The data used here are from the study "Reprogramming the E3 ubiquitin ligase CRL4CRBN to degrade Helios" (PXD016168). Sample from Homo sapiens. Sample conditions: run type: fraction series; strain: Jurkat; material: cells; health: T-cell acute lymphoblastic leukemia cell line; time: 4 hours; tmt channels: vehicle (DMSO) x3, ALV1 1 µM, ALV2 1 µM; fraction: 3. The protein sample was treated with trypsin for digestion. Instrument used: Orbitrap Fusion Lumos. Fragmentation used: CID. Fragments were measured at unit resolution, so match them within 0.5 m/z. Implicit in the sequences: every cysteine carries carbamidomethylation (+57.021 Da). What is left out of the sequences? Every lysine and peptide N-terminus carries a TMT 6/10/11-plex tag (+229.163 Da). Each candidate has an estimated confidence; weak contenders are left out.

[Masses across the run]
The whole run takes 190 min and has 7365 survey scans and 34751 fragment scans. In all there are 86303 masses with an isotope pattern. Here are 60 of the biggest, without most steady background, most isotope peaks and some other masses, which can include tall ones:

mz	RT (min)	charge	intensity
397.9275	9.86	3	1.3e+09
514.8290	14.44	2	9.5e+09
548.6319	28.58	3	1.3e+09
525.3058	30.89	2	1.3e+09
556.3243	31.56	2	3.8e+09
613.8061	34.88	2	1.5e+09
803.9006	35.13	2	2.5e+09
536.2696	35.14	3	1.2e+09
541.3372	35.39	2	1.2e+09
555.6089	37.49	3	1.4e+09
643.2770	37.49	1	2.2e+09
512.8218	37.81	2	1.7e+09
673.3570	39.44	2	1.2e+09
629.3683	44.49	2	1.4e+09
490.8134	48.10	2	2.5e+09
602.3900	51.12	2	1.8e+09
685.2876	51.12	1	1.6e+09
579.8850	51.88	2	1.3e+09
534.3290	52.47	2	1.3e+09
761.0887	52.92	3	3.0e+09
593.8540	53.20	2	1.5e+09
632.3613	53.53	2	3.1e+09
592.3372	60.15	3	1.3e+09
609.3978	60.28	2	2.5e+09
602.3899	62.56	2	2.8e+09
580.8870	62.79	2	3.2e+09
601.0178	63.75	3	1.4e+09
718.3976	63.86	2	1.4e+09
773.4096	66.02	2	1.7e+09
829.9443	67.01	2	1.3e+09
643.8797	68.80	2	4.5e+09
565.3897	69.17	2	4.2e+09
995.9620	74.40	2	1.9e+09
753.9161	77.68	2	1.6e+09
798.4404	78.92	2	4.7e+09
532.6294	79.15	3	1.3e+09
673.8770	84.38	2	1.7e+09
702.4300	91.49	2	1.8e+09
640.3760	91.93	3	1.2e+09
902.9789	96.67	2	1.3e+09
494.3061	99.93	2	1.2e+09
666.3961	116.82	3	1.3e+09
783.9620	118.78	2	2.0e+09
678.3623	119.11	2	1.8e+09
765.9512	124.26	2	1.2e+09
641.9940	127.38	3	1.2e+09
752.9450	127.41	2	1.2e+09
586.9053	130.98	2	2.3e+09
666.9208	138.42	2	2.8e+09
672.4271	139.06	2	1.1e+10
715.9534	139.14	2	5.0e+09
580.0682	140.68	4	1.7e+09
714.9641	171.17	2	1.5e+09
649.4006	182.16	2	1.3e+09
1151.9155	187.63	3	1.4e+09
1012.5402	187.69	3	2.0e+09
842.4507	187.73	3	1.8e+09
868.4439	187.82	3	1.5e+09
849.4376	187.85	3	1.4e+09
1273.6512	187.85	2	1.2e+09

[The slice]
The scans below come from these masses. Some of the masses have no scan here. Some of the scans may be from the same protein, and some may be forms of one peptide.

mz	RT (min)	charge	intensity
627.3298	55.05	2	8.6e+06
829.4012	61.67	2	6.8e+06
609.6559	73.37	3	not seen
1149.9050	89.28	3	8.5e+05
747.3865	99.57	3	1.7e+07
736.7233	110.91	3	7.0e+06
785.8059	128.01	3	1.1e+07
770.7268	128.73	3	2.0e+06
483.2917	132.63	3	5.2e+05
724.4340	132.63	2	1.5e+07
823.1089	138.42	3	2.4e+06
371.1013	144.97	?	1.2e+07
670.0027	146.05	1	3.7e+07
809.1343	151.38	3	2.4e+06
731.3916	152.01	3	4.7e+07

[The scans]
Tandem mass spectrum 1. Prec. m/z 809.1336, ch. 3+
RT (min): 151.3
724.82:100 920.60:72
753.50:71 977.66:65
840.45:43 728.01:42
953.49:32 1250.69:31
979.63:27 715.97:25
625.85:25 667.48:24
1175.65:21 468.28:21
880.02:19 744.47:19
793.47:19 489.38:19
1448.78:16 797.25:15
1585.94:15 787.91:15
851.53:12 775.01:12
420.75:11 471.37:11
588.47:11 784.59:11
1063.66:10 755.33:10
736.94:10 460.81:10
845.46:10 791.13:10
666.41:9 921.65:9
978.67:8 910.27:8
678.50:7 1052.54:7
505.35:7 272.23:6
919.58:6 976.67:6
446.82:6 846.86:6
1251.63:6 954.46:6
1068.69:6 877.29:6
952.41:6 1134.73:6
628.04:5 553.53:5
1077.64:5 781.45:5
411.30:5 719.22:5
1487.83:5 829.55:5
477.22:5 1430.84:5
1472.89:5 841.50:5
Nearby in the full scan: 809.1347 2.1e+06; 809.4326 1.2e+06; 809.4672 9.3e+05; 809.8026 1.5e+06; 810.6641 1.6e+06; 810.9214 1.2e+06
Peptide matches:
  VAAPVGPVGPTPTVLPM[+15.9949]GAPVPR: 0.99
Ions assigned: 272.23: y2, 468.28: y4, 840.45: y8, 420.75: y8²⁺, 953.49: y9, 477.22: y9²⁺, 1052.54: y10, 1250.69: y12, 625.85: y12²⁺, 1448.78: y14, 724.82: y14²⁺, 753.50: y15²⁺, 851.53: y17²⁺, 880.02: y18²⁺, 471.37: b3, 411.30: b7²⁺, 920.60: b8, 460.81: b8²⁺, 977.66: b9, 489.38: b9²⁺, 1175.65: b11, 588.47: b11²⁺, 1472.89: b14, 736.94: b14²⁺, 1585.94: b15, 979.63: b19²⁺, 1077.64: b21²⁺, 1430.84: y14-H2O, 715.97: y14-H2O²⁺, 1487.83: y15-H2O, 744.47: y15-H2O²⁺, 628.04: b12-H2O²⁺, 678.50: b13-H2O²⁺, 728.01: b14-H2O²⁺, 784.59: b15-H2O²⁺, 1068.69: b21-H2O²⁺, 667.48: b5 or y13-H2O²⁺, 793.47: b15²⁺ or a7, 841.50: y8 13C, 921.65: b8 13C, 954.46: y9 13C, 978.67: b9 13C, 1251.63: y12 13C

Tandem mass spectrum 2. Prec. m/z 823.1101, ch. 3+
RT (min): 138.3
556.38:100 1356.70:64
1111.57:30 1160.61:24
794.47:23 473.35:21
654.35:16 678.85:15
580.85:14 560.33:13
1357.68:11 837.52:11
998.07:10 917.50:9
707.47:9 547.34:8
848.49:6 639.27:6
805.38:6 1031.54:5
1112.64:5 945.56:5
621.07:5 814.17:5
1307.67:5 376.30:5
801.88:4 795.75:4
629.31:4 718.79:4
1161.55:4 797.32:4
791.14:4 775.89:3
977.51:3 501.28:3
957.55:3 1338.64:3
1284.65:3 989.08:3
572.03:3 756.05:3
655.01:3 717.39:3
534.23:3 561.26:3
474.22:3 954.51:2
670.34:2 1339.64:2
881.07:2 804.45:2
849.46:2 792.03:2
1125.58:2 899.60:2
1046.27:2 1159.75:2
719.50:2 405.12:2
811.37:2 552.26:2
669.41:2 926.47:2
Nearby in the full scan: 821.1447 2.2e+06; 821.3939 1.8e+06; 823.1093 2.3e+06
Peptide matches:
  LSGTESLNEPVPGYSFSPK: 0.99
Ions assigned: 376.30: y1, 473.35: y2, 560.33: y3, 707.47: y4, 794.47: y5, 957.55: y6, 1111.57: y8, 556.38: y8²⁺, 1307.67: y10, 654.35: y10²⁺, 775.89: y12²⁺, 717.39: b5, 804.45: b6, 917.50: b7, 1031.54: b8, 1160.61: b9, 580.85: b9²⁺, 629.31: b10²⁺, 1356.70: b11, 678.85: b11²⁺, 756.05: b13²⁺, 837.52: b14²⁺, 881.07: b15²⁺, 954.51: b16²⁺, 998.07: b17²⁺, 474.22: y2 13C, 561.26: y3 13C, 1112.64: y8 13C, 1161.55: b9 13C, 1357.68: b11 13C

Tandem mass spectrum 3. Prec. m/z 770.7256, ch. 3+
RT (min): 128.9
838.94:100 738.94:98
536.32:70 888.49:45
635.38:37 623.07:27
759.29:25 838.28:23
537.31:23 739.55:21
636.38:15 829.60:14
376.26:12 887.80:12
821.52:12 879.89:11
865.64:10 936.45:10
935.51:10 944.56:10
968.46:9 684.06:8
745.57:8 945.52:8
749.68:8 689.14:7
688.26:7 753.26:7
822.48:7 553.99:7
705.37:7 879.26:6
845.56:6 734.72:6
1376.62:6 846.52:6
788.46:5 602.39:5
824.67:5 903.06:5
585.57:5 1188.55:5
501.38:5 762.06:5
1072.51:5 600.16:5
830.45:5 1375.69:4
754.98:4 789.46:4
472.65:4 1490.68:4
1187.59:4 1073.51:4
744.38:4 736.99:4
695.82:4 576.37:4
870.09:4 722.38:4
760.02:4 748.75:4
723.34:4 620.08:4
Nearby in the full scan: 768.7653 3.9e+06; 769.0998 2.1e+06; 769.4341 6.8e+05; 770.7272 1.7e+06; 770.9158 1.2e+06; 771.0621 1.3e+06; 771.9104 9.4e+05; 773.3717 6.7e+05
Peptide matches:
  SALTGEGVQDGMNWVCK: 0.99
Ions assigned: 376.26: y1, 536.32: y2, 635.38: y3, 821.52: y4, 935.51: y5, 684.06: y9²⁺, 762.06: y11²⁺, 501.38: b3, 602.39: b4, 788.46: b6, 845.56: b7, 944.56: b8, 1072.51: b9, 1187.59: b10, 623.07: b11²⁺, 1375.69: b12, 688.26: b12²⁺, 745.57: b13²⁺, 838.28: b14²⁺, 887.80: b15²⁺, 829.60: b14-H2O²⁺, 537.31: y2 13C, 636.38: y3 13C, 822.48: y4 13C, 945.52: b8 13C, 1073.51: b9 13C

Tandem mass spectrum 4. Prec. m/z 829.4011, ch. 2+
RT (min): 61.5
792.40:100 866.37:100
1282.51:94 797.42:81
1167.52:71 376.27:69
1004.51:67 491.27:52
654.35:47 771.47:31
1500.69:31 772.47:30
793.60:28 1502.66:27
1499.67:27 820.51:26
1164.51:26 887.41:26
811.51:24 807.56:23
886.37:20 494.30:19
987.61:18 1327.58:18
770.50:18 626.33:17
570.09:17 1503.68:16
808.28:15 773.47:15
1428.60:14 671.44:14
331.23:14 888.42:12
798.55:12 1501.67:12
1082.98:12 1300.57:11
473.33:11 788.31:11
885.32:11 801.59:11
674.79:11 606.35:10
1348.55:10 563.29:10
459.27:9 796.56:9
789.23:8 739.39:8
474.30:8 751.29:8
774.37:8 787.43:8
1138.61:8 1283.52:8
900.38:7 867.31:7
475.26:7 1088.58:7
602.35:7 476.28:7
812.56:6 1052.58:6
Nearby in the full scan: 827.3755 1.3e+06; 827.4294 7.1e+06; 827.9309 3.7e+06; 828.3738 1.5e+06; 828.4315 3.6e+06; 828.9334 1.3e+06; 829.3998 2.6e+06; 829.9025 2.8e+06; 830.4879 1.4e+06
Peptide matches:
  TYCPDWDDK: 0.99
Ions assigned: 376.27: y1, 491.27: y2, 606.35: y3, 792.40: y4, 1004.51: y6, 1164.51: y7, 1327.58: y8, 331.23: b1, 494.30: b2, 654.35: b3, 751.29: b4, 866.37: b5, 1052.58: b6, 1167.52: b7, 1282.51: b8, 473.33: y2-H2O, 626.33: a3, 820.51: precursor-H2O²⁺, 867.31: b5 13C, 1283.52: b8 13C

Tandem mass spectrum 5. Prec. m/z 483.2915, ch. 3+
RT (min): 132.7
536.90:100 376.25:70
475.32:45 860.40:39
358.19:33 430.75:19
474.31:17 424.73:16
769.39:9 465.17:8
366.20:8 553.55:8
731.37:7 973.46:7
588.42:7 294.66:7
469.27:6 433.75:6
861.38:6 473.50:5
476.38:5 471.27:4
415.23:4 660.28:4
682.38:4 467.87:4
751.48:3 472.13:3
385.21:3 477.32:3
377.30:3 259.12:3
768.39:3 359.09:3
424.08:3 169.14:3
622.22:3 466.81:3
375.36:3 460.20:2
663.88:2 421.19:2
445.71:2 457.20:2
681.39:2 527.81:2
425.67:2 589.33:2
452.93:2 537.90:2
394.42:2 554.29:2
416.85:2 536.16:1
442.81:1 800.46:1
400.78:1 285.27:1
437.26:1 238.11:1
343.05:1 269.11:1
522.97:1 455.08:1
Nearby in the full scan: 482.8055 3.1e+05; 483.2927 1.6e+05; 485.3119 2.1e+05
Peptide matches:
  LMDAAELVK: 0.99
Ions assigned: 376.25: y1, 475.32: y2, 588.42: y3, 294.66: y3²⁺, 474.31: b2, 660.28: b4, 731.37: b5, 366.20: b5²⁺, 860.40: b6, 973.46: b7, 536.90: b8²⁺, 358.19: y1-H2O, 430.75: b6²⁺ or y6²⁺, 359.09: y1-H2O 13C, 377.30: y1 13C, 476.38: y2 13C, 861.38: b6 13C

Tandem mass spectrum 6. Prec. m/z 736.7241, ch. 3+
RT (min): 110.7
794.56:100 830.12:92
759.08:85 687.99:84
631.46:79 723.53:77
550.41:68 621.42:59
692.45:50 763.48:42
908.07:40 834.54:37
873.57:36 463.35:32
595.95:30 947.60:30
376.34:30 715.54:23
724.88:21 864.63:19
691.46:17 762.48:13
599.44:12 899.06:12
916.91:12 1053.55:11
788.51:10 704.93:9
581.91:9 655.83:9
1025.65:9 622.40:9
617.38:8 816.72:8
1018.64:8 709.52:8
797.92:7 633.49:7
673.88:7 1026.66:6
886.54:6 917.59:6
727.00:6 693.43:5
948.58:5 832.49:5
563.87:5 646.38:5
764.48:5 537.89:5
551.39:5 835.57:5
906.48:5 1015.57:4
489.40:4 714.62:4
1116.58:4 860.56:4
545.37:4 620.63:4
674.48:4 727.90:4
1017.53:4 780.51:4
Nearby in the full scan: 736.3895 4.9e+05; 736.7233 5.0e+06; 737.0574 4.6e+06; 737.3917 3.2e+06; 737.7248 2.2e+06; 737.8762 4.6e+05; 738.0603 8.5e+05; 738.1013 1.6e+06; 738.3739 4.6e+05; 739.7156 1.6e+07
Peptide matches:
  WETPYM[+15.9949]HALAAAASSK: 0.99
Ions assigned: 376.34: y1, 463.35: y2, 550.41: y3, 621.42: y4, 692.45: y5, 763.48: y6, 834.54: y7, 947.60: y8, 1018.64: y9, 832.49: y14²⁺, 545.37: b2, 646.38: b3, 906.48: b5, 1053.55: b6, 595.95: b7²⁺, 631.46: b8²⁺, 687.99: b9²⁺, 723.53: b10²⁺, 759.08: b11²⁺, 794.56: b12²⁺, 830.12: b13²⁺, 873.57: b14²⁺, 916.91: b15²⁺, 674.48: y5-H2O, 864.63: b14-H2O²⁺, 908.07: b15-H2O²⁺, 724.88: y12-NH3²⁺ or y12-H2O²⁺, 551.39: y3 13C, 622.40: y4 13C, 693.43: y5 13C, 764.48: y6 13C, 835.57: y7 13C, 948.58: y8 13C

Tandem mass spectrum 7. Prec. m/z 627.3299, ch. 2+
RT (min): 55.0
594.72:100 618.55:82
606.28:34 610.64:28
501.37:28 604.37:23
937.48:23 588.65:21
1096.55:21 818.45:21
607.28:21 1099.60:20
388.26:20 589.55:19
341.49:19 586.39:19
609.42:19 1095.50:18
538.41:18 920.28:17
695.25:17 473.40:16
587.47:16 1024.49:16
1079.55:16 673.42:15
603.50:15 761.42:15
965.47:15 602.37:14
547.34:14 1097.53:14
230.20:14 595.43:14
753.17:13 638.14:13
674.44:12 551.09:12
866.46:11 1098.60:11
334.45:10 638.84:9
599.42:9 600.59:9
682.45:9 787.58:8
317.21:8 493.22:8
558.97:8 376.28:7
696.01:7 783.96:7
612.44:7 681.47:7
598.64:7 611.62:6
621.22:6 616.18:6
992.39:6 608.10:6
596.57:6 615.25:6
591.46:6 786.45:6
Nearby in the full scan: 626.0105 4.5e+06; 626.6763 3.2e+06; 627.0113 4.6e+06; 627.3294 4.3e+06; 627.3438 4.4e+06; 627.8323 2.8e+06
Peptide matches:
  SALEMGFNR: 0.99
Ions assigned: 493.22: y4, 866.46: y7, 937.48: y8, 317.21: b1, 388.26: b2, 501.37: b3, 761.42: b5, 818.45: b6, 965.47: b7, 1079.55: b8, 606.28: y5-H2O, 612.44: b4-H2O, 473.40: a3, 602.37: a4, 618.55: precursor-H2O²⁺

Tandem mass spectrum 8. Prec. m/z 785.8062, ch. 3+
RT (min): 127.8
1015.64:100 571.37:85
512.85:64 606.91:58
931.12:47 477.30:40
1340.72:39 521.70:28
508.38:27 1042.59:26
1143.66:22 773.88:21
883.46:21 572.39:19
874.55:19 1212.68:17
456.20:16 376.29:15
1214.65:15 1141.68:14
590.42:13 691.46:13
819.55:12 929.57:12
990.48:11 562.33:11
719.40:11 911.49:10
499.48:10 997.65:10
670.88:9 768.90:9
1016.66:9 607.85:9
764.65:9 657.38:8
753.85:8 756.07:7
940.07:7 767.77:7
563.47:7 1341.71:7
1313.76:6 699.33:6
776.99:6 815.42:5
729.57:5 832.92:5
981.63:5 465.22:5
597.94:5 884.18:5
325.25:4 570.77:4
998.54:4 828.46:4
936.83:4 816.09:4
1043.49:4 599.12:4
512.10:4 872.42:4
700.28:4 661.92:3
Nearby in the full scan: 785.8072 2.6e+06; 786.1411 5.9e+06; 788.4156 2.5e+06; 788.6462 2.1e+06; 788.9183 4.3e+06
Peptide matches:
  AIVSGGGGTIVAQPVQTLTK: 0.99
Ions assigned: 376.29: y1, 477.30: y2, 590.42: y3, 691.46: y4, 819.55: y5, 1015.64: y7, 508.38: y7²⁺, 1143.66: y8, 1214.65: y9, 1313.76: y10, 764.65: y12²⁺, 828.46: b8, 929.57: b9, 1042.59: b10, 521.70: b10²⁺, 1141.68: b11, 571.37: b11²⁺, 1212.68: b12, 606.91: b12²⁺, 1340.72: b13, 670.88: b13²⁺, 719.40: b14²⁺, 768.90: b15²⁺, 832.92: b16²⁺, 883.46: b17²⁺, 940.07: b18²⁺, 990.48: b19²⁺, 997.65: y7-H2O, 911.49: b9-H2O, 512.85: b10-H2O²⁺, 562.33: b11-H2O²⁺, 597.94: b12-H2O²⁺, 661.92: b13-H2O²⁺, 874.55: b17-H2O²⁺, 931.12: b18-H2O²⁺, 981.63: b19-H2O²⁺, 657.38: b5 or y10²⁺, 998.54: y7-H2O 13C, 1016.66: y7 13C, 1043.49: b10 13C, 1341.71: b13 13C

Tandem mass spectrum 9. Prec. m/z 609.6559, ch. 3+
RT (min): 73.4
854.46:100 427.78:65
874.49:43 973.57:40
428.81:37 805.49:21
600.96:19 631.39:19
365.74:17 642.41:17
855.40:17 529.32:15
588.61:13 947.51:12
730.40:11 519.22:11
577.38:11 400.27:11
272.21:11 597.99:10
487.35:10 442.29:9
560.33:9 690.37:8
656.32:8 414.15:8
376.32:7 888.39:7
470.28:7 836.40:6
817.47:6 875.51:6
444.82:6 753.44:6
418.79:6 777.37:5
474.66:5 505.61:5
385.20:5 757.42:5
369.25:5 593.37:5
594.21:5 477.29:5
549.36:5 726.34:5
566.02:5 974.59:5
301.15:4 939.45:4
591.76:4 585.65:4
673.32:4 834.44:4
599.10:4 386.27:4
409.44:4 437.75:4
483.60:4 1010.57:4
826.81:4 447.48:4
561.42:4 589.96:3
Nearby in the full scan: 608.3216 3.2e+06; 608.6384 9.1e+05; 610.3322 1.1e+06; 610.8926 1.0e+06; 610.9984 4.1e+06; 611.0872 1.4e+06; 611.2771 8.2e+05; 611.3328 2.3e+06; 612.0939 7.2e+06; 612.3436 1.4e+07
Peptide matches:
  CLGAVSGVPTWTGHR: 0.99
Ions assigned: 369.25: y3, 470.28: y4, 656.32: y5, 757.42: y6, 854.46: y7, 427.78: y7²⁺, 477.29: y8²⁺, 1010.57: y9, 549.36: y10²⁺, 442.29: y13³⁺, 560.33: b3, 631.39: b4, 730.40: b5, 365.74: b5²⁺, 817.47: b6, 874.49: b7, 437.75: b7²⁺, 973.57: b8, 487.35: b8²⁺, 836.40: y7-H2O, 577.38: b10-H2O²⁺, 561.42: b3 13C, 855.40: y7 13C, 875.51: b7 13C, 974.59: b8 13C

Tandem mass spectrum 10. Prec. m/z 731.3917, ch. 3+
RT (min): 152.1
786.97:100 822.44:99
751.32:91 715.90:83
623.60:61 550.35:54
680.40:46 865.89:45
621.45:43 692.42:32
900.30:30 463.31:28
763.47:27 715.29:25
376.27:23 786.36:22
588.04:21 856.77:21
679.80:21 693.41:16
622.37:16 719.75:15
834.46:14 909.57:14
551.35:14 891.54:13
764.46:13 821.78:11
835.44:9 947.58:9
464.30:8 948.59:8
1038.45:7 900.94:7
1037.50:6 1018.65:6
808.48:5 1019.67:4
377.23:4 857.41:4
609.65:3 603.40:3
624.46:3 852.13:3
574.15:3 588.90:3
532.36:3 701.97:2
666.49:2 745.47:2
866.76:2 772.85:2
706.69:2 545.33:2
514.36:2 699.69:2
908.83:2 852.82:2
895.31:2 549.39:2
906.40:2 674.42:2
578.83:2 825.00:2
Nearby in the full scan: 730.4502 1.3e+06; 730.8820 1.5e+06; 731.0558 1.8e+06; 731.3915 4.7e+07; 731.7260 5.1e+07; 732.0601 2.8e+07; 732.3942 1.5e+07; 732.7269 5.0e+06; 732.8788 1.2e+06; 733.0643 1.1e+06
Compared with scan 6, this peptide measures about 16.00 Da lighter. Recurring here: that scan's y2, y3, y4, y5, y6, y7, y8 and y9. Shifted by that mass, divided by the ion's charge: that scan's b6 to 1037.50, b7²⁺ to 588.04, b8²⁺ to 623.60, b9²⁺ to 679.80, b10²⁺ to 715.29.
Peptide matches:
  WETPYMHALAAAASSK: 0.99
Ions assigned: 376.27: y1, 463.31: y2, 550.35: y3, 621.45: y4, 692.42: y5, 763.47: y6, 834.46: y7, 947.58: y8, 1018.65: y9, 545.33: b2, 1037.50: b6, 588.04: b7²⁺, 623.60: b8²⁺, 679.80: b9²⁺, 715.29: b10²⁺, 751.32: b11²⁺, 786.36: b12²⁺, 821.78: b13²⁺, 865.89: b14²⁺, 532.36: y3-H2O, 603.40: y4-H2O, 745.47: y6-H2O, 377.23: y1 13C, 464.30: y2 13C, 551.35: y3 13C, 622.37: y4 13C, 693.41: y5 13C, 764.46: y6 13C, 835.44: y7 13C, 1019.67: y9 13C

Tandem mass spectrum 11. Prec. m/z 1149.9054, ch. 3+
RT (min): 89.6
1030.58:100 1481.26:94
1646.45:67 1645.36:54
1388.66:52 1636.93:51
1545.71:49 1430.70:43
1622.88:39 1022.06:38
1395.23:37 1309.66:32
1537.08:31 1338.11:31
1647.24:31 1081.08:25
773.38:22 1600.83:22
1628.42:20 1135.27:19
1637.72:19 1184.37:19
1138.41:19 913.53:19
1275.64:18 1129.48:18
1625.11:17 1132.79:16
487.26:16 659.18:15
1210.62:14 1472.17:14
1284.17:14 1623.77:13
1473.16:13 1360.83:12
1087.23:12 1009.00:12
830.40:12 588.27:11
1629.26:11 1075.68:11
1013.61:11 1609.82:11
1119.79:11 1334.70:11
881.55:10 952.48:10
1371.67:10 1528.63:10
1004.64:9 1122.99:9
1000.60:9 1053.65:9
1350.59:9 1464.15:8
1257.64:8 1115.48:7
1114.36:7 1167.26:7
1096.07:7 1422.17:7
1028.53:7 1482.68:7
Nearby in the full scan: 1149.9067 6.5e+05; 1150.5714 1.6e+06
Peptide matches:
  QETANGPTSCLPPSRPINNMTATYNQLSR: 0.99
Ions assigned: 881.55: y7, 952.48: y8, 1053.65: y9, 1184.37: y10, 1622.88: y14, 1030.58: y18²⁺, 1087.23: y19²⁺, 1167.26: y20²⁺, 1210.62: y21²⁺, 1309.66: y23²⁺, 1338.11: y24²⁺, 1395.23: y25²⁺, 1430.70: y26²⁺, 1481.26: y27²⁺, 1545.71: y28²⁺, 487.26: b2, 588.27: b3, 659.18: b4, 773.38: b5, 830.40: b6, 1028.53: b8, 1115.48: b9, 1275.64: b10, 1388.66: b11, 913.53: b15²⁺, 1075.68: b18²⁺, 1132.79: b19²⁺, 1284.17: b22²⁺, 1334.70: b23²⁺, 1537.08: b26²⁺, 1257.64: b10-H2O, 1371.67: b11-NH3, 1464.15: b25-H2O²⁺, 1628.42: b28-H2O²⁺, 1000.60: a8, 1623.77: y14 13C

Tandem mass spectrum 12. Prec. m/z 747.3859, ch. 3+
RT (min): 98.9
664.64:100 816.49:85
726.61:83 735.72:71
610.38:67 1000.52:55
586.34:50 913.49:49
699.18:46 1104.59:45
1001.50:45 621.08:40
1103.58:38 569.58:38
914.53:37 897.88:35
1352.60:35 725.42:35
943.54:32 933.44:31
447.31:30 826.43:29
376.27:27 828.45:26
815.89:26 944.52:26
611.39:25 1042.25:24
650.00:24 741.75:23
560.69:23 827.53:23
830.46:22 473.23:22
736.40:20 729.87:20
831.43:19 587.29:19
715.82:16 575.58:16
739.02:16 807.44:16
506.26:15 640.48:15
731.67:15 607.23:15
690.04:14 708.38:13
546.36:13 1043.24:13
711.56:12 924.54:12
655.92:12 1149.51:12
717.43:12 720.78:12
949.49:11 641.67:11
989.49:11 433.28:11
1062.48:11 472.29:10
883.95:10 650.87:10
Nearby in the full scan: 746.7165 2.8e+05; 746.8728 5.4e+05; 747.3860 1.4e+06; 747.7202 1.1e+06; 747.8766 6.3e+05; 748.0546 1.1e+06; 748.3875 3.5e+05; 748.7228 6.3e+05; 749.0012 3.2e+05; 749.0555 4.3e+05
Peptide matches:
  NEIPFLCHSSTDYAK: 0.99
Ions assigned: 376.27: y1, 447.31: y2, 610.38: y3, 725.42: y4, 826.43: y5, 913.49: y6, 1000.52: y7, 569.58: y8²⁺, 433.28: y9³⁺, 473.23: b2, 586.34: b3, 830.46: b5, 943.54: b6, 1103.58: b7, 621.08: b8²⁺, 664.64: b9²⁺, 815.89: b12²⁺, 897.88: b13²⁺, 933.44: b14²⁺, 640.48: y9-H2O²⁺, 587.29: b3 13C, 611.39: y3 13C, 914.53: y6 13C, 1001.50: y7 13C

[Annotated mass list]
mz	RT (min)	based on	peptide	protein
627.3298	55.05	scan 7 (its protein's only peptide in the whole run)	SALEMGFNR	BIRC2 (rests on one peptide)
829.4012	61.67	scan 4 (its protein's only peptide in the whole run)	TYCPDWDDK	CLK1 (rests on one peptide)
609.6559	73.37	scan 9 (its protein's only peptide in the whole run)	CLGAVSGVPTWTGHR	ERCC6 (rests on one peptide)
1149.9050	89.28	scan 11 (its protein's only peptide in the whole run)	QETANGPTSCLPPSRPINNMTATYNQLSR	TRAFD1 (rests on one peptide)
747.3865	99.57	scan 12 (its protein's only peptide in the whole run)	NEIPFLCHSSTDYAK	FAM169A (rests on one peptide)
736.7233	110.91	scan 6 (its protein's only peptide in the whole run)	WETPYM[+15.9949]HALAAAASSK	GAMT (rests on one peptide)
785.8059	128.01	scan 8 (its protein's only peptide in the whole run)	AIVSGGGGTIVAQPVQTLTK	YEATS2 (rests on one peptide)
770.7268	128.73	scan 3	SALTGEGVQDGMNWVCK	ARL3
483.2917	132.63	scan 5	LMDAAELVK	CWF19L1
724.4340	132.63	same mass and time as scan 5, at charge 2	LMDAAELVK	CWF19L1
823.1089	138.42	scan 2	LSGTESLNEPVPGYSFSPK	CWF19L1
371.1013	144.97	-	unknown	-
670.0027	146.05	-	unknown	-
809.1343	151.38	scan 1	VAAPVGPVGPTPTVLPM[+15.9949]GAPVPR	SF3B2
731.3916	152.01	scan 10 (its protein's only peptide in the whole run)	WETPYMHALAAAASSK	GAMT (rests on one peptide)

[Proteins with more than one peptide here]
- Scans 2 and 5: 2 peptides of CWF19-like protein 1 (CWF19L1, Q69YN2). These scans cover residues 113-131 and 248-256 of its 538 residues.